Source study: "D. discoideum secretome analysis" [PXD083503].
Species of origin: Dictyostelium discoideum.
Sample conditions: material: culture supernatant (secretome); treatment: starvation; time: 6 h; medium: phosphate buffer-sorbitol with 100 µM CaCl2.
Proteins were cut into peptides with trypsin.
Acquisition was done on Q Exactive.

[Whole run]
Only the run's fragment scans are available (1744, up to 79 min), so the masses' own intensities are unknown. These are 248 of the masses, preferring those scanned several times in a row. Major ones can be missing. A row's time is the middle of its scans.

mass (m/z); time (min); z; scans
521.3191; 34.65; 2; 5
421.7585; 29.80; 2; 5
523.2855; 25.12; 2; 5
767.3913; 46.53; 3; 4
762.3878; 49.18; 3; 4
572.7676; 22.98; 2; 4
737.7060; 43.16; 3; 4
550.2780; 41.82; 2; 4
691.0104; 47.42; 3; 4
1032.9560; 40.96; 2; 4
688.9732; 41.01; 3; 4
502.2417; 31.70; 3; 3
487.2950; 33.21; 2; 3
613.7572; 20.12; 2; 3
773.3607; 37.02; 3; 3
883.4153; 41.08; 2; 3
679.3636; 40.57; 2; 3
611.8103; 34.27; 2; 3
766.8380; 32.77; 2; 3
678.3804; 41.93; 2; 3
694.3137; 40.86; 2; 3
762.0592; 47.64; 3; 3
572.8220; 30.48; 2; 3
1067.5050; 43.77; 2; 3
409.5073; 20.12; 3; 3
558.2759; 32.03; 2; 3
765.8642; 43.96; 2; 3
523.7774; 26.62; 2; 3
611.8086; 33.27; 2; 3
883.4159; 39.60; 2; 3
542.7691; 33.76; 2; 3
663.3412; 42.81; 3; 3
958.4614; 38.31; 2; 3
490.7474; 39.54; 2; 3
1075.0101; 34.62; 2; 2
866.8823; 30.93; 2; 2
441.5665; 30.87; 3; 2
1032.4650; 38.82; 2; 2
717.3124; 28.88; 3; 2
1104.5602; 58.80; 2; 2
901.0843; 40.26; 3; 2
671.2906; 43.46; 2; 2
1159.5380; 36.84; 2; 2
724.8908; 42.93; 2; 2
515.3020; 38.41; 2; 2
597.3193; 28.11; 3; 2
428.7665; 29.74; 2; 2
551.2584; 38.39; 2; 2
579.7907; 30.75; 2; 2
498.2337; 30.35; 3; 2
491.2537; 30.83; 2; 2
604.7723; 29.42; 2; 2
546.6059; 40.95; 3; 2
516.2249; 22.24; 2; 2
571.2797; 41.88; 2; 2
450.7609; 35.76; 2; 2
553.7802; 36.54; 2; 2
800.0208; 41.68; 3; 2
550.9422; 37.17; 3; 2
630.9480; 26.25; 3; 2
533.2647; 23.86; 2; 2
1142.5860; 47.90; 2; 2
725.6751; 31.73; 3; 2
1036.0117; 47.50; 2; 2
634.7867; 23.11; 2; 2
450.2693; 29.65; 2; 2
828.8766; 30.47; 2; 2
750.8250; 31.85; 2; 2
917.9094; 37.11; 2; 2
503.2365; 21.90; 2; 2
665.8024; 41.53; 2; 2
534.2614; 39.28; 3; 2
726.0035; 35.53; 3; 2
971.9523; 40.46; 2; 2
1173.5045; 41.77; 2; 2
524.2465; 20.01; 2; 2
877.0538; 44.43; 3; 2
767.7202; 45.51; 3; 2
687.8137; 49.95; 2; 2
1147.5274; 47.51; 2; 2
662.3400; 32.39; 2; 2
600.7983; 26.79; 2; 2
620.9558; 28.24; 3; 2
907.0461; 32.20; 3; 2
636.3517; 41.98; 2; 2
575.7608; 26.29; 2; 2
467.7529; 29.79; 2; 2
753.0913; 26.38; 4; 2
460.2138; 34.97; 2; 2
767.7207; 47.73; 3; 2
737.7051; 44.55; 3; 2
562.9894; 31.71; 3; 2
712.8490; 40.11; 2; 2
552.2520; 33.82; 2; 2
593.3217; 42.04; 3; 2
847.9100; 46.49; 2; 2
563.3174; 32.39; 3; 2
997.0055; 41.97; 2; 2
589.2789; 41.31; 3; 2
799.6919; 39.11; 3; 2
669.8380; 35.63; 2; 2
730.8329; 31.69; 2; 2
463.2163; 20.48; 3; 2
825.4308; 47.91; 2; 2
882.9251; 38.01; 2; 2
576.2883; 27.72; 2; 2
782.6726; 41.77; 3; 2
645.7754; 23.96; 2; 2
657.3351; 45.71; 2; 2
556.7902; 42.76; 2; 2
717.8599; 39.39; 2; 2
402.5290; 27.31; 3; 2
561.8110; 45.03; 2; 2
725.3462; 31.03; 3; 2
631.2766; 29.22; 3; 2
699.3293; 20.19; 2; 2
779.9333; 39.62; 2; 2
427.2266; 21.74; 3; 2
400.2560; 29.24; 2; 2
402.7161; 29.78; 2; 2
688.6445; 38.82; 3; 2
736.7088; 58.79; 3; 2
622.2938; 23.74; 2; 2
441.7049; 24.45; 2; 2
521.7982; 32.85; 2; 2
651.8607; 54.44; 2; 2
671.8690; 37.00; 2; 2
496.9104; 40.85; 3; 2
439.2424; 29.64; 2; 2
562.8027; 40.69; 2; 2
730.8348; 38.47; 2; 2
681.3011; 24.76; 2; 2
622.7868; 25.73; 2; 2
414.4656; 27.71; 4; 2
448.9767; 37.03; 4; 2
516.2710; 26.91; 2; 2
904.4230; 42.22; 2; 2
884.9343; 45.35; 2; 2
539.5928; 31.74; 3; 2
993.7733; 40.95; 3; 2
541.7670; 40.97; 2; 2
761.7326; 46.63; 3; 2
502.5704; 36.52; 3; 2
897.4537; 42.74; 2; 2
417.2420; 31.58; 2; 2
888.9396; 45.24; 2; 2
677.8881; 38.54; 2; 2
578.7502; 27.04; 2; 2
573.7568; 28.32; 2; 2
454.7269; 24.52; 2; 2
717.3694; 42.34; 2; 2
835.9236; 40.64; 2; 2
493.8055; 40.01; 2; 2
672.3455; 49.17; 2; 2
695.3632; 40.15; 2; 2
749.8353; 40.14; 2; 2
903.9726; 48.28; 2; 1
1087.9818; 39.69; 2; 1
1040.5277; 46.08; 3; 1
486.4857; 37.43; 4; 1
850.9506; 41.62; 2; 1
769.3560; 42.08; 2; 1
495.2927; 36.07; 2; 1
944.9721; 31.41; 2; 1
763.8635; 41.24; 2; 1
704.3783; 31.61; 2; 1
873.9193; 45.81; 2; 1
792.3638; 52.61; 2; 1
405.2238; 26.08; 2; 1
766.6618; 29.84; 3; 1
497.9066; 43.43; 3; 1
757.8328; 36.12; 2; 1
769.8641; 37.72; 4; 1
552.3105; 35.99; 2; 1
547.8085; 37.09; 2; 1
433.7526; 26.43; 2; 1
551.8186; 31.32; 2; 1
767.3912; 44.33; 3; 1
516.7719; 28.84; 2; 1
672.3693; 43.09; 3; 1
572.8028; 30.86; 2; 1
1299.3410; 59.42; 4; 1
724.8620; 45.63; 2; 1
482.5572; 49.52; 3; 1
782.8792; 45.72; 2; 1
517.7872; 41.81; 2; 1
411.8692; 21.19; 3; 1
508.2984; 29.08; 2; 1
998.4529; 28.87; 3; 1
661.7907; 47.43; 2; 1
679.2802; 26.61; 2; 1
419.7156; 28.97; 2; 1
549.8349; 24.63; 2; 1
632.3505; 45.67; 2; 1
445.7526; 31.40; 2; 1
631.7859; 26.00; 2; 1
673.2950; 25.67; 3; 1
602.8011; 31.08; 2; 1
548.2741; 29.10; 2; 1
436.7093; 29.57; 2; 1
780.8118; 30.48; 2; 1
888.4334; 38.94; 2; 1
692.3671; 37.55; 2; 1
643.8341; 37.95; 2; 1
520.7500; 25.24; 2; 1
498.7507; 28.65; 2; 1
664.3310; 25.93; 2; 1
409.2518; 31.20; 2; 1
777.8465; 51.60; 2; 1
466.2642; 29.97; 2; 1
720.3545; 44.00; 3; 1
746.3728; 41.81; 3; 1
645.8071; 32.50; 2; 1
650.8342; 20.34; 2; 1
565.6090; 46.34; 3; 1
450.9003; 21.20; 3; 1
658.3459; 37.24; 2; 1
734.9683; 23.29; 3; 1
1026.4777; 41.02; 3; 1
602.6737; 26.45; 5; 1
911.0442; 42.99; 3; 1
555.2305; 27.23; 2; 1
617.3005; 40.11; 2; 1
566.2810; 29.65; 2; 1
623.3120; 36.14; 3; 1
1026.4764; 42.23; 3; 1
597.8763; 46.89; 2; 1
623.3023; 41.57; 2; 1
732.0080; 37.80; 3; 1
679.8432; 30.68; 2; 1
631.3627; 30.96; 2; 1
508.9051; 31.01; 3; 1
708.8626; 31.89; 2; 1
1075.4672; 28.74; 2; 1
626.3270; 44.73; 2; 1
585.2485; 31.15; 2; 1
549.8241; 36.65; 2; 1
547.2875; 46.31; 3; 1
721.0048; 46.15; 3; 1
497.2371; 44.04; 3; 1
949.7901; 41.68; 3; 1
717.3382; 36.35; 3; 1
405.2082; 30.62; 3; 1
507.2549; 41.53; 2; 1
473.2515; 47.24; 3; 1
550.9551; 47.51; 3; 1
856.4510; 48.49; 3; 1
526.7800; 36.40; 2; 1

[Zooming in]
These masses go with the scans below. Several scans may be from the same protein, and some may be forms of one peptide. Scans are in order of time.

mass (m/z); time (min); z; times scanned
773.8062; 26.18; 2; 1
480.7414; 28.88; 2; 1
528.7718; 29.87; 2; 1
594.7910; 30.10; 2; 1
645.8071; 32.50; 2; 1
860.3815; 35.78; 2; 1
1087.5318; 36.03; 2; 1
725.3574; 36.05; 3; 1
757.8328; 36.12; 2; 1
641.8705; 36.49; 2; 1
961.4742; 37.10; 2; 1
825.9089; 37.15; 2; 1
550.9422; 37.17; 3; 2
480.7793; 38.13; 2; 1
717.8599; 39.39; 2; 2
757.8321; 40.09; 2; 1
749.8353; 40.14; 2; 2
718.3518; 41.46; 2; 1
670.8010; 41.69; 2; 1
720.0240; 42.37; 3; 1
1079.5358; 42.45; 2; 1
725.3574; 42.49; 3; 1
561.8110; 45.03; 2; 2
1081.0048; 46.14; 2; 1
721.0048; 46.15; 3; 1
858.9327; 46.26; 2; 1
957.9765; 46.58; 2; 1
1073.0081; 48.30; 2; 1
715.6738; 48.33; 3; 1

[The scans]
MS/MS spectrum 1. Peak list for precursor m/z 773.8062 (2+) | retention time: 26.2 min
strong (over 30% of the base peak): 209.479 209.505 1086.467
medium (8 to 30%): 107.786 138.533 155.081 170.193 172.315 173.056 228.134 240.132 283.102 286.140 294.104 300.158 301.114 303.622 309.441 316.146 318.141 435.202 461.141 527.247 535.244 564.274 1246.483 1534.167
Putative peptide: DGQC[+57.0215]PYNNYC[+57.0215]GAK
Reliability: 90%
Other contenders: none in contention
From: Dd-gdcA protein (Dd-gdcA, Q8STF9)
Peak identities:
y9+ 1086.47
b3+ 301.11
b2+ 173.06
b4+ 461.14
y4+ 435.20
b3-H2O+ 283.10
y10+ 1246.48

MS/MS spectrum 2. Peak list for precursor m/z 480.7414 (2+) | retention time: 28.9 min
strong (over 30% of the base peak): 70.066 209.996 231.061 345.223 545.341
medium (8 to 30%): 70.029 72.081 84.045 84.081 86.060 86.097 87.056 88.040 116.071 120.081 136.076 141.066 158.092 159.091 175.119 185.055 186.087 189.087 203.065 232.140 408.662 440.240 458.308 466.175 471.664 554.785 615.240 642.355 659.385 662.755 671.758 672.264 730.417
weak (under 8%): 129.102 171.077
Putative peptide: DDANSIIGR
Reliability: 99%
Other contenders: none in contention
From: Extracellular superoxide dismutase [Cu-Zn] 3 (sodC, Q54RQ1)
Peak identities:
b2+ 231.06
y3+ 345.22
y5+ 545.34
imm L/I 86.10
y6+ 659.39
a1+ 88.04
y2+ 232.14
y4+ 458.31
y1-NH3+ 158.09
a2+ 203.07
y7+ 730.42
y1+ 175.12
imm N 87.06
y6-NH3+ 642.36
internal AN 186.09

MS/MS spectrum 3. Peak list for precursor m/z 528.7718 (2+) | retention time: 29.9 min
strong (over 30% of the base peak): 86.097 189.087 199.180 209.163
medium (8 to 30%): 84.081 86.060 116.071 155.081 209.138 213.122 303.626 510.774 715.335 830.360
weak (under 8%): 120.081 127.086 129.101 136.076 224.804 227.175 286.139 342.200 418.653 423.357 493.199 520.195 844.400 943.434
Putative peptide: unassigned

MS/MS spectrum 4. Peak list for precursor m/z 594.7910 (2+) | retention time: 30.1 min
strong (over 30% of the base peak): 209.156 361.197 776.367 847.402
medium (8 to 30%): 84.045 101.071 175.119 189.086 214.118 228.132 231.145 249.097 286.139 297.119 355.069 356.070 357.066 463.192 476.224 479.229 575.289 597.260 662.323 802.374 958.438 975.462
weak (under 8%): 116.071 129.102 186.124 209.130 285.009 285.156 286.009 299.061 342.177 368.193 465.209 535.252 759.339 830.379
Putative peptide: GGVQANSVDWR
Reliability: 99%
Other contenders: none in contention
From: Cysteine proteinase 6 (cprF, Q94503)
Peak identities:
y2+ 361.20
y7+ 847.40
y6+ 776.37
b3+ 214.12
y5+ 662.32
y3+ 476.22
y8-H2O++ 479.23
y8+ 975.46
imm Q 101.07
y1+ 175.12
internal VQ 228.13
y8-NH3+ 958.44
y4+ 575.29
imm Q-NH3 84.05
b7-NH3+ 597.26
y7-NH3+ 830.38
a3+ 186.12
b4+ 342.18
internal GVQ 285.16
y6-NH3+ 759.34

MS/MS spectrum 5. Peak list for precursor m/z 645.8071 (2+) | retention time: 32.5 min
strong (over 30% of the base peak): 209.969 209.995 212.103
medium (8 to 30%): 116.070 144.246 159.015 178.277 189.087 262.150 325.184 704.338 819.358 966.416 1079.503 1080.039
Putative peptide: NPKNC[+57.0215]LNHFF
Reliability: 55%
Other contenders: none in contention
From: Uncharacterized protein (DDB_G0280691, Q54V06), if the peptide is right
Peak identities:
b2+ 212.10
y8+ 1079.50

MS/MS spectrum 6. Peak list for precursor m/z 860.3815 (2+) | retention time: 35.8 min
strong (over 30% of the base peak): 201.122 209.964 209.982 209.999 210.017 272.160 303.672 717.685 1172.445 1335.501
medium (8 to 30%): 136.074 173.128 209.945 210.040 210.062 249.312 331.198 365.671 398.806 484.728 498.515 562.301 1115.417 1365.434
Putative peptide: SIAIYGGSYDC[+57.0215]SDPSK
Reliability: 90%
Other contenders: none in contention
From: Extracellular superoxide dismutase [Cu-Zn] 3 (sodC, Q54RQ1)
Peak identities:
b3+ 272.16
y11+ 1172.45
b2+ 201.12
y12+ 1335.50
y10+ 1115.42
y3+ 331.20
imm Y 136.07
a2+ 173.13

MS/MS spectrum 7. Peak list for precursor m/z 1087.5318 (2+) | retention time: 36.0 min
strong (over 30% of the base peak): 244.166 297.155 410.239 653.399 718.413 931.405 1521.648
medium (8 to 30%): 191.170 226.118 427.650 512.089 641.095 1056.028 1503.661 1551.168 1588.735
Putative peptide: DKDNQC[+57.0215]GIATM[+15.9949]ASIPQAIPK
Reliability: 60%
Other contenders: none in contention
From: Cysteine proteinase 6 (cprF, Q94503), if the peptide is right
Peak identities:
y2+ 244.17
y6+ 653.40
internal PQA 297.16
internal IPQA 410.24
b14+ 1521.65
b8+ 931.41
b2-H2O+ 226.12
b14-H2O+ 1503.66

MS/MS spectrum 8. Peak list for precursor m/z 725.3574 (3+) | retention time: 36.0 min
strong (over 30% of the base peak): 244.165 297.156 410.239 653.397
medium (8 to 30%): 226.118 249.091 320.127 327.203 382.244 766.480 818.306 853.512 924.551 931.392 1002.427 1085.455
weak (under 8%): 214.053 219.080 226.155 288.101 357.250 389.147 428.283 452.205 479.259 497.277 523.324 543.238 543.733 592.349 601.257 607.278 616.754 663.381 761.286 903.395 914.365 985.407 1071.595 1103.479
Putative peptide: DKDNQC[+57.0215]GIATM[+15.9949]ASIPQAIPK
Reliability: 99%
Other contenders: none in contention
From: Cysteine proteinase 6 (cprF, Q94503)
Peak identities:
y6+ 653.40
y2+ 244.17
internal IPQA 410.24
internal PQA 297.16
y9+ 924.55
y8+ 853.51
b2-H2O+ 226.12
b8+ 931.39
b9+ 1002.43
b7+ 818.31
y7+ 766.48
y6++ 327.20
internal ATM[+15.9949] 320.13
b10-H2O+ 1085.46
internal TM[+15.9949] 249.09
y2-H2O+ 226.16
b10+ 1103.48
internal M[+15.9949]A 219.08
y3+ 357.25
b8-NH3+ 914.37
y10+ 1071.60
b5+ 601.26
b6+ 761.29
a8+ 903.40
b11-H2O++ 616.75
b10-H2O++ 543.24
b9-NH3+ 985.41
b10-NH3++ 543.73
y4+ 428.28

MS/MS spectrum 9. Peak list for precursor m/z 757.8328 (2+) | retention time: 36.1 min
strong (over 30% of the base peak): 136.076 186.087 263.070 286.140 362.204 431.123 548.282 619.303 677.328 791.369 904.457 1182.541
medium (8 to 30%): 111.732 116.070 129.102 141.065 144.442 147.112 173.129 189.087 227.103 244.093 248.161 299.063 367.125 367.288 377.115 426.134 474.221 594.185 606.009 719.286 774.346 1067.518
Putative peptide: ANM[+15.9949]DYINEWNTK
Reliability: 99%
Other contenders: none in contention
From: Cysteine proteinase 6 (cprF, Q94503)
Peak identities:
y6+ 791.37
y7+ 904.46
y4+ 548.28
y3+ 362.20
imm Y 136.08
y5+ 677.33
b4-NH3+ 431.12
y9+ 1182.54
b2+ 186.09
internal M[+15.9949]D 263.07
y8+ 1067.52
y1-H2O+ 129.10
internal M[+15.9949]DY 426.13
y2+ 248.16
b5-NH3+ 594.19
y1+ 147.11
y6-NH3+ 774.35
internal NM[+15.9949]D 377.12
internal NE 244.09

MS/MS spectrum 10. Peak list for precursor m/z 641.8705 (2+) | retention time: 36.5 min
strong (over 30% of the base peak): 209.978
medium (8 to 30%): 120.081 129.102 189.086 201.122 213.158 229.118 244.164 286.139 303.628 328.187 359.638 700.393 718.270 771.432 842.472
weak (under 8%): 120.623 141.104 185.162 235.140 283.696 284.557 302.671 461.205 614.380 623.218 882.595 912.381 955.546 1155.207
Putative peptide: EVVLAAGALNTPK
Reliability: 99%
Other contenders: none in contention
From: Choline dehydrogenase (chdh, B0G160)
Peak identities:
b2+ 229.12
y8+ 771.43
y9+ 842.47
a2+ 201.12
b3+ 328.19
y1-H2O+ 129.10
y7+ 700.39
y2+ 244.16
y10+ 955.55

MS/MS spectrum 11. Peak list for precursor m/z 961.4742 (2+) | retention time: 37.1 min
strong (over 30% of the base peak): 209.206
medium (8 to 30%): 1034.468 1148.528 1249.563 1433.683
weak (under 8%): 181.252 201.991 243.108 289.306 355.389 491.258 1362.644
Putative peptide: GNAFVALTNGGSNEVQTSR
Reliability: 90%
Other contenders: none in contention
From: alpha-amylase (amyA, Q54TS5)
Peak identities:
y12+ 1249.56
y14+ 1433.68
y11+ 1148.53
y10+ 1034.47
y4+ 491.26
y13+ 1362.64
b3+ 243.11

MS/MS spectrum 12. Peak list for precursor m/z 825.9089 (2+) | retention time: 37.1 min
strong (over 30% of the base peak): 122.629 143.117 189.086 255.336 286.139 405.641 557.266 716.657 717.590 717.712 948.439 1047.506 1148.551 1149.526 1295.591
Putative peptide: VAGGAFTVYLDHGESK
Reliability: 90%
Other contenders: none in contention
From: alpha-amylase (amyA, Q54TS5)
Peak identities:
y10+ 1148.55
y5+ 557.27
y8+ 948.44
y9+ 1047.51
a2+ 143.12

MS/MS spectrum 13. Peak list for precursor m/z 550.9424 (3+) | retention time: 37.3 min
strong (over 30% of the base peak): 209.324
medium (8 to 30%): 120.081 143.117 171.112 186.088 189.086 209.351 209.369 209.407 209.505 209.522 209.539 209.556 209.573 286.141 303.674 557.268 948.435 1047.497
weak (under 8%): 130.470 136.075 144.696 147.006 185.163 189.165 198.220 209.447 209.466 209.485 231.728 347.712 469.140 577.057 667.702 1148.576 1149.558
The same neutral mass as scan 12, at another charge and at about the same time. Shared peaks include that scan's y5+, y8+, y9+ and y10+.
Putative peptide: VAGGAFTVYLDHGESK
Reliability: 90%
Other contenders: none in contention
From: alpha-amylase (amyA, Q54TS5)
Peak identities:
y8+ 948.44
imm F 120.08
a2+ 143.12
y9+ 1047.50
b2+ 171.11
y5+ 557.27
y10+ 1148.58
imm Y 136.08

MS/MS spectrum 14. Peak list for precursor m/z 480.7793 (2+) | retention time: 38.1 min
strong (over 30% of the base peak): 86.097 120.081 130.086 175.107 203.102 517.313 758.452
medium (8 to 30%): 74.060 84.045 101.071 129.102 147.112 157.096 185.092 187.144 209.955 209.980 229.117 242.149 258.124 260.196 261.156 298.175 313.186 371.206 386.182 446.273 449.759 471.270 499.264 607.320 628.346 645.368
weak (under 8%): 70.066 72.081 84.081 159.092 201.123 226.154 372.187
Putative peptide: TTLQAWIK
Reliability: 99%
Other contenders: none in contention
From: alpha-amylase (amyA, Q54TS5)
Peak identities:
imm L/I 86.10
a2+ 175.11
y1-NH3+ 130.09
b2+ 203.10
y6+ 758.45
y4+ 517.31
y5+ 645.37
a1+ 74.06
y1+ 147.11
b2-H2O+ 185.09
y3+ 446.27
internal LQA 313.19
y5-NH3+ 628.35
internal LQ 242.15
y2+ 260.20
imm Q-NH3 84.05
y1-H2O+ 129.10
internal AW 258.12
imm Q 101.07
internal AWI 371.21
internal QAW 386.18
internal LQAW 499.26
b3-H2O+ 298.18
imm W 159.09
imm K-NH3 84.08

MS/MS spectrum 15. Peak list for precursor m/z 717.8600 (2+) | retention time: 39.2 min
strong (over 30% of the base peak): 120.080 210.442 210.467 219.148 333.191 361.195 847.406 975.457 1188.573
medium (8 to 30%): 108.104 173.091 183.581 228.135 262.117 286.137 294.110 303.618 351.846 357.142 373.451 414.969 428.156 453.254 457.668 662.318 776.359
Compared with scan 4, the neutral mass is about 246.14 Da heavier. The peaks in common include scan 4's y2+, y5+, y6+, y7+ and y8+.
Putative peptide: VFGGVQANSVDWR
Reliability: 99%
Other contenders: none in contention
From: Cysteine proteinase 6 (cprF, Q94503)
Peak identities:
y2+ 361.20
a2+ 219.15
y8+ 975.46
y11+ 1188.57
imm F 120.08
y7+ 847.41
internal FGG 262.12
y6+ 776.36
y5+ 662.32

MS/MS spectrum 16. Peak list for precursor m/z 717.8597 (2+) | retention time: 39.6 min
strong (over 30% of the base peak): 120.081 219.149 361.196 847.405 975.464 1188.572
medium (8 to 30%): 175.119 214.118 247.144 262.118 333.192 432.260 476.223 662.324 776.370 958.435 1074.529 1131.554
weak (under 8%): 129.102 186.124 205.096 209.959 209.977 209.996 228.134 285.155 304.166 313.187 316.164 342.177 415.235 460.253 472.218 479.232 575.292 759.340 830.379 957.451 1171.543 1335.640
The same precursor as scan 15 and at about the same time. Recurring here: that scan's y2+, y5+, y6+, y7+, y8+ and y11+.
Putative peptide: VFGGVQANSVDWR
Reliability: 99%
Other contenders: none in contention
From: Cysteine proteinase 6 (cprF, Q94503)
Peak identities:
y2+ 361.20
y8+ 975.46
a2+ 219.15
y11+ 1188.57
y7+ 847.41
imm F 120.08
y6+ 776.37
b2+ 247.14
y8-NH3+ 958.44
internal FGG 262.12
a5+ 432.26
y5+ 662.32
y3+ 476.22
y10+ 1131.55
internal GGV 214.12
b11+ 1074.53
y1+ 175.12
b3+ 304.17
y4+ 575.29
y8-H2O+ 957.45
b5+ 460.25
internal VQ 228.13
internal FG 205.10
y8-H2O++ 479.23
y11-NH3+ 1171.54
y6-NH3+ 759.34
internal GGVQ 342.18
internal GVQ 285.16
y7-NH3+ 830.38
y12+ 1335.64

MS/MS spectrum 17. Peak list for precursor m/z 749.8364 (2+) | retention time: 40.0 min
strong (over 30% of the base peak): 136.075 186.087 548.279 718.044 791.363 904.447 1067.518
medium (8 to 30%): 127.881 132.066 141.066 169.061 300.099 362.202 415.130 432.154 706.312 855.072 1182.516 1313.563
Against scan 9, the neutral mass is about 15.99 Da lighter. Shared peaks include that scan's b2+, y3+, y4+, y6+, y7+ and y8+.
Putative peptide: ANMDYINEWNTK
Reliability: 99%
Other contenders: none in contention
From: Cysteine proteinase 6 (cprF, Q94503)
Peak identities:
b2+ 186.09
y6+ 791.36
y8+ 1067.52
y4+ 548.28
imm Y 136.08
y7+ 904.45
b2-NH3+ 169.06
y3+ 362.20
b3-NH3+ 300.10
y10+ 1313.56
b4+ 432.15
b4-NH3+ 415.13

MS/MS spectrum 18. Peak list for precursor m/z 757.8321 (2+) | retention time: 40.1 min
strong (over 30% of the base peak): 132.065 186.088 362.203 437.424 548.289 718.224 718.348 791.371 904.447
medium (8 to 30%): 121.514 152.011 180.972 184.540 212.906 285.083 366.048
The same precursor as scan 9, but 4 min later. The peaks in common include that scan's b2+, y3+, y4+, y6+ and y7+.
Putative peptide: ANM[+15.9949]DYINEWNTK
Reliability: 90%
Other contenders: none in contention
From: Cysteine proteinase 6 (cprF, Q94503)
Peak identities:
y6+ 791.37
y7+ 904.45
b2+ 186.09
y3+ 362.20
y4+ 548.29

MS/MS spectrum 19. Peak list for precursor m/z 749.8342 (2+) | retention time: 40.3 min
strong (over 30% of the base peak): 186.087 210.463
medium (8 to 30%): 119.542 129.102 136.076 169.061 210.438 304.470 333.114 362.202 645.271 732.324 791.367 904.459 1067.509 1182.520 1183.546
The same precursor as scan 17 and at about the same time. Recurring here: that scan's b2+, y3+, y6+, y7+ and y8+.
Putative peptide: ANMDYINEWNTK
Reliability: 99%
Other contenders: none in contention
From: Cysteine proteinase 6 (cprF, Q94503)
Peak identities:
b2+ 186.09
y8+ 1067.51
y3+ 362.20
y6+ 791.37
b2-NH3+ 169.06
y7+ 904.46
y1-H2O+ 129.10
imm Y 136.08

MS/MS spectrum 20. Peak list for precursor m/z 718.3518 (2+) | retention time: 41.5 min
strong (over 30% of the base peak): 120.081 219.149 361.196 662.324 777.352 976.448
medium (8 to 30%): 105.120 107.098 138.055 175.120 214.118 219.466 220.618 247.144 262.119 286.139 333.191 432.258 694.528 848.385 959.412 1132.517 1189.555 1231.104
Against scan 15, the neutral mass is about 0.98 Da heavier. The peaks in common include that scan's y2+ and y5+. Moved by the same mass: scan 15's y6+ to 777.35, y7+ to 848.39, y8+ to 976.45, y11+ to 1189.56.
Putative peptide: VFGGVQAN[+0.9840]SVDWR
Reliability: 99%
Other contenders: none in contention
From: Cysteine proteinase 6 (cprF, Q94503)
Peak identities:
y2+ 361.20
y5+ 662.32
imm F 120.08
a2+ 219.15
y6+ 777.35
y8+ 976.45
y7+ 848.39
y11+ 1189.56
y8-NH3+ 959.41
internal FGG 262.12
y1+ 175.12
b2+ 247.14
internal GGV 214.12
y10+ 1132.52

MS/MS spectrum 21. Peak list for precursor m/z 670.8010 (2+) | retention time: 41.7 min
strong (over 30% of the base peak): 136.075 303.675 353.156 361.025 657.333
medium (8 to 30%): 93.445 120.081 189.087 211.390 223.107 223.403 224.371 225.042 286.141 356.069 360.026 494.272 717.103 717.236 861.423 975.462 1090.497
Putative peptide: YSDNGFYAFTR
Reliability: 99%
Other contenders: none in contention
From: alpha-amylase (amyA, Q54TS5)
Peak identities:
imm Y 136.08
y5+ 657.33
y4+ 494.27
a2+ 223.11
y7+ 861.42
y9+ 1090.50
imm F 120.08
y8+ 975.46

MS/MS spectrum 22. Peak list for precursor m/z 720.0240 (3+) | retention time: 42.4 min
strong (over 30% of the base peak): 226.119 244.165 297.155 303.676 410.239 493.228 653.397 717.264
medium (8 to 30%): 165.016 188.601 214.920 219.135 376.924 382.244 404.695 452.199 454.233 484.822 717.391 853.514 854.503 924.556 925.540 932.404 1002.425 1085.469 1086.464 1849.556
Relative to scan 8, this peptide measures about 16.00 Da lighter. The peaks in common include that scan's b9+, y2+, y6+, y8+ and y9+.
Putative peptide: DKDNQC[+57.0215]GIATMASIPQAIPK
Reliability: 90%
Other contenders: none in contention
From: Cysteine proteinase 6 (cprF, Q94503)
Peak identities:
y6+ 653.40
internal PQA 297.16
internal IPQA 410.24
y2+ 244.17
b2-H2O+ 226.12
y9+ 924.56
y8+ 853.51
b9+ 1002.43
b10-NH3+ 1086.46
b10-H2O+ 1085.47

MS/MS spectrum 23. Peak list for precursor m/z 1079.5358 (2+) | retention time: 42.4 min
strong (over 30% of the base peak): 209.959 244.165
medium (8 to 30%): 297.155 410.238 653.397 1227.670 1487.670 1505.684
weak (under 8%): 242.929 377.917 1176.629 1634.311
Putative peptide: DKDNQC[+57.0215]GIATMASIPQAIPK
Reliability: 60%
Other contenders: none in contention
From: Cysteine proteinase 6 (cprF, Q94503), if the peptide is right
Peak identities:
y2+ 244.17
internal PQA 297.16
y6+ 653.40
b14+ 1505.68
internal IPQA 410.24
b14-H2O+ 1487.67
y12+ 1227.67

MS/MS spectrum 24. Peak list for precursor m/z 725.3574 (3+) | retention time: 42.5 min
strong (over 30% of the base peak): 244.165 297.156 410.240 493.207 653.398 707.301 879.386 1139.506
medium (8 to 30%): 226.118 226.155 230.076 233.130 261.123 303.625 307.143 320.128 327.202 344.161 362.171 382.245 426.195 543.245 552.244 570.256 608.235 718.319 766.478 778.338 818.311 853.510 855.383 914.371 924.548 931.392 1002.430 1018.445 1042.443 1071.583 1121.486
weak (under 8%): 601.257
Same precursor as scan 8, but 6 min later. Shared peaks include scan 8's b9+, y2+, y6+, y6++, y7+, y8+, y9+ and y10+.
Putative peptide: DKDNQC[+57.0215]GIATM[+15.9949]ASIPQAIPK
Reliability: 99%
Other contenders: none in contention
From: Cysteine proteinase 6 (cprF, Q94503)
Peak identities:
y6+ 653.40
y2+ 244.17
internal IPQA 410.24
internal PQA 297.16
b9-NH3++ 493.21
y9+ 924.55
y8+ 853.51
b8+ 931.39
b2-H2O+ 226.12
b9+ 1002.43
y6++ 327.20
y2-H2O+ 226.16
y7+ 766.48
b7+ 818.31
internal DN 230.08
y10+ 1071.58
b8-NH3+ 914.37
internal ATM[+15.9949] 320.13
b10++ 552.24
b5+ 601.26

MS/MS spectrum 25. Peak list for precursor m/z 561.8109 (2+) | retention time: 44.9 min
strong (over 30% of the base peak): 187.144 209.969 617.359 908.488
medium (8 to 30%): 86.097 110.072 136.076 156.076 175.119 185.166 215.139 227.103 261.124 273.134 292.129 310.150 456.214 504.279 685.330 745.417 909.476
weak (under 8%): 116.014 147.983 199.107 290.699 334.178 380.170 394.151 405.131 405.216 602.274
Putative peptide: TIYQLLTDR
Reliability: 99%
Other contenders: none in contention
From: alpha-amylase (amyA, Q54TS5)
Peak identities:
a2+ 187.14
y7+ 908.49
y5+ 617.36
imm Y 136.08
imm L/I 86.10
b2+ 215.14
y4+ 504.28
y6+ 745.42
y1+ 175.12
internal YQ 292.13
internal IYQ 405.22

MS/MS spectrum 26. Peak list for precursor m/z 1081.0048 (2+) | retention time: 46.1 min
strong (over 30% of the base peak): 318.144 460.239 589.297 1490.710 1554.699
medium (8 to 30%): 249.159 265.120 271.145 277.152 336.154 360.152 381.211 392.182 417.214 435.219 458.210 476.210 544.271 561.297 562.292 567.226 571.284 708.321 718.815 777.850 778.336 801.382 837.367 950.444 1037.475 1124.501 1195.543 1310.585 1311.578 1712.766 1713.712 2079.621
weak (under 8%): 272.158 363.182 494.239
Putative peptide: ATYLGTPFDASSLEM[+15.9949]TPSEK
Reliability: 99%
Other contenders: none in contention
From: Cysteine proteinase 6 (cprF, Q94503)
Peak identities:
b3-H2O+ 318.14
y14+ 1554.70
y4+ 460.24
b6-H2O+ 589.30
y10+ 1124.50
b3+ 336.15
b10+ 1037.48
y16+ 1712.77
y5+ 561.30
y14++ 777.85
y11+ 1195.54
y7+ 837.37
internal YL-CO 249.16
y6+ 708.32
y8+ 950.44
internal PFD 360.15
y12+ 13C 1311.58
internal TYLG 435.22
y12+ 1310.59
internal YL 277.15
y5-NH3+ 544.27
y3+ 363.18
internal LGT 272.16

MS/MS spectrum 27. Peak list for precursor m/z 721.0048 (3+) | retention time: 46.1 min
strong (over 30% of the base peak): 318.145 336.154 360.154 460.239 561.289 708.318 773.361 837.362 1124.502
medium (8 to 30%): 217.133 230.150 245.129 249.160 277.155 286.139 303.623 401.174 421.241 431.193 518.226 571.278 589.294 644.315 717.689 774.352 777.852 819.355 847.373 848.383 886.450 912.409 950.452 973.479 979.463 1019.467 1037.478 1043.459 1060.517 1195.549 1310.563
Same neutral mass as scan 26, in a different charge state and at about the same time. Recurring here: scan 26's y5+, y6+, y7+, y8+, y10+, y11+, y12+ and y14++.
Putative peptide: ATYLGTPFDASSLEM[+15.9949]TPSEK
Reliability: 99%
Other contenders: none in contention
From: Cysteine proteinase 6 (cprF, Q94503)
Peak identities:
y4+ 460.24
b3-H2O+ 318.15
y7+ 837.36
internal PFD 360.15
y6+ 708.32
y5+ 561.29
y10+ 1124.50
b3+ 336.15
y7-CH4SO+ 773.36
internal TPS 286.14
b10+ 1037.48
y8+ 950.45
internal PFDA 431.19
internal PF-CO 217.13
y14++ 777.85
internal YL-CO 249.16
y12+ 1310.56
y11+ 1195.55
b6-H2O+ 589.29
y7-H2O+ 819.36
y10-CH4SO+ 1060.52
y8-CH4SO+ 886.45
y9-CH4SO+ 973.48
internal YL 277.16
y16-NH3++ 848.38
b10-H2O+ 1019.47
internal PFDAS 518.23
internal PF 245.13

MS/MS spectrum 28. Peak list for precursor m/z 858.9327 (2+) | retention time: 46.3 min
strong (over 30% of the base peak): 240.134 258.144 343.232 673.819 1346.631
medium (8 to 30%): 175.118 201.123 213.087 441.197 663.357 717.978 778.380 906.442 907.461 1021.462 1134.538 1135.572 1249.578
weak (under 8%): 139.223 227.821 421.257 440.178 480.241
Putative peptide: LSGLPDLDQDNQFVR
Reliability: 99%
Other contenders: none in contention
From: alpha-amylase (amyA, Q54TS5)
Peak identities:
y11+ 1346.63
b3-H2O+ 240.13
y11++ 673.82
b3+ 258.14
y5+ 663.36
y8+ 1021.46
y7+ 906.44
y6+ 778.38
internal PDLD 441.20
internal PD 213.09
y10+ 1249.58
y1+ 175.12
b2+ 201.12
y3+ 421.26

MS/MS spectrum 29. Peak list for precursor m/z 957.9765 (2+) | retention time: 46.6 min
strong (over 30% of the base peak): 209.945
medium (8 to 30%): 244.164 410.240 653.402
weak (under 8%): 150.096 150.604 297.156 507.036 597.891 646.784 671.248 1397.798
Putative peptide: DNQC[+57.0215]GIATMASIPQAIPK
Reliability: 60%
Other contenders: none in contention
From: Cysteine proteinase 6 (cprF, Q94503), if the peptide is right
Peak identities:
y6+ 653.40
y2+ 244.16
internal IPQA 410.24
internal PQA 297.16
y14+ 1397.80
b6-NH3+ 671.25

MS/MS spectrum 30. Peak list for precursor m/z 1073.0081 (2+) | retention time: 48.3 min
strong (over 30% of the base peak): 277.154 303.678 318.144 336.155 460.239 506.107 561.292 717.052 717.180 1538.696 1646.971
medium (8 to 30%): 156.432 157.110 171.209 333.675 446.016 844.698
Relative to scan 27, this peptide measures about 15.99 Da lighter. Recurring here: that scan's b3+, y4+ and y5+.
Putative peptide: ATYLGTPFDASSLEMTPSEK
Reliability: 60%
Other contenders: none in contention
From: Cysteine proteinase 6 (cprF, Q94503), if the peptide is right
Peak identities:
y14+ 1538.70
b3-H2O+ 318.14
y4+ 460.24
y5+ 561.29
b3+ 336.16
internal YL 277.15

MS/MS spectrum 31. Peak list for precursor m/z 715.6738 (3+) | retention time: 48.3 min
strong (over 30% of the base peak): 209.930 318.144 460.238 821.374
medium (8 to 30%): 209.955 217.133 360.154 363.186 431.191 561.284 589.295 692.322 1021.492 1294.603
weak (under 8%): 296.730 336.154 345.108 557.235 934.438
Against scan 27, this peptide measures about 15.99 Da lighter. Shared peaks include that scan's b3+, y4+ and y5+. Moved by the same mass: scan 27's y6+ to 692.32, y7+ to 821.37, y8+ to 934.44.
Putative peptide: ATYLGTPFDASSLEMTPSEK
Reliability: 90%
Other contenders: none in contention
From: Cysteine proteinase 6 (cprF, Q94503)
Peak identities:
y4+ 460.24
y7+ 821.37
b3-H2O+ 318.14
y6+ 692.32
internal PFD 360.15
y5+ 561.28
b6-H2O+ 589.30
y9+ 1021.49
internal PFDA 431.19
y12+ 1294.60
y3+ 363.19
b3+ 336.15
y8+ 934.44

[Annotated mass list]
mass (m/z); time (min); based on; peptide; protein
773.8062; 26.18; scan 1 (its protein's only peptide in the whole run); DGQC[+57.0215]PYNNYC[+57.0215]GAK; Dd-gdcA (rests on one peptide)
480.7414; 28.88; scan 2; DDANSIIGR; sodC
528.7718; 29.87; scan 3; unknown; -
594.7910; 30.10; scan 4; GGVQANSVDWR; cprF
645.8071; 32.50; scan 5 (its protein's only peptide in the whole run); NPKNC[+57.0215]LNHFF (uncertain); Uncharacterized protein (Q54V06), if the peptide is right (rests on one peptide)
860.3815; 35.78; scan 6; SIAIYGGSYDC[+57.0215]SDPSK; sodC
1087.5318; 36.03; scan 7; DKDNQC[+57.0215]GIATM[+15.9949]ASIPQAIPK (uncertain); cprF, if the peptide is right
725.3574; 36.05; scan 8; DKDNQC[+57.0215]GIATM[+15.9949]ASIPQAIPK; cprF
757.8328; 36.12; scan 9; ANM[+15.9949]DYINEWNTK; cprF
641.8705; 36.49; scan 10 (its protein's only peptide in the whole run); EVVLAAGALNTPK; chdh (rests on one peptide)
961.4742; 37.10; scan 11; GNAFVALTNGGSNEVQTSR; amyA
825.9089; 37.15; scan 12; VAGGAFTVYLDHGESK; amyA
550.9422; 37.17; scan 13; VAGGAFTVYLDHGESK; amyA
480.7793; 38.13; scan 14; TTLQAWIK; amyA
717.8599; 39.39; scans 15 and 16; VFGGVQANSVDWR; cprF
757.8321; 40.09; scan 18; ANM[+15.9949]DYINEWNTK; cprF
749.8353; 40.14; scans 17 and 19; ANMDYINEWNTK; cprF
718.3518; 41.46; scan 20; VFGGVQAN[+0.9840]SVDWR; cprF
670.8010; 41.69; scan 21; YSDNGFYAFTR; amyA
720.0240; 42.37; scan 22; DKDNQC[+57.0215]GIATMASIPQAIPK; cprF
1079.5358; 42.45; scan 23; DKDNQC[+57.0215]GIATMASIPQAIPK (uncertain); cprF, if the peptide is right
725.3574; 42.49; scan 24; DKDNQC[+57.0215]GIATM[+15.9949]ASIPQAIPK; cprF
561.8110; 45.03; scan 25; TIYQLLTDR; amyA
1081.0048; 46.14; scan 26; ATYLGTPFDASSLEM[+15.9949]TPSEK; cprF
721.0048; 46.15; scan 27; ATYLGTPFDASSLEM[+15.9949]TPSEK; cprF
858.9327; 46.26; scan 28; LSGLPDLDQDNQFVR; amyA
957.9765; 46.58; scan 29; DNQC[+57.0215]GIATMASIPQAIPK (uncertain); cprF, if the peptide is right
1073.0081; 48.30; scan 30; ATYLGTPFDASSLEMTPSEK (uncertain); cprF, if the peptide is right
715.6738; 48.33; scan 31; ATYLGTPFDASSLEMTPSEK; cprF

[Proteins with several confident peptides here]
- Scans 2 and 6: 2 peptides of Extracellular superoxide dismutase [Cu-Zn] 3 (sodC, Q54RQ1). These scans cover residues 131-155 of its 407 residues.
- Scans 4, 8, 9, 15, 16, 17, 18, 19, 20, 22, 24, 26, 27 and 31: 5 peptides of Cysteine proteinase 6 (cprF, Q94503). These scans cover residues 55-66, 87-119 and 411-430 of its 434 residues. Scans 7, 23, 29 and 30 may belong here too.
- Scans 11, 12, 13, 14, 21, 25 and 28: 6 peptides of alpha-amylase (amyA, Q54TS5). These scans cover residues 31-39, 181-203, 394-423 and 449-464 of its 470 residues.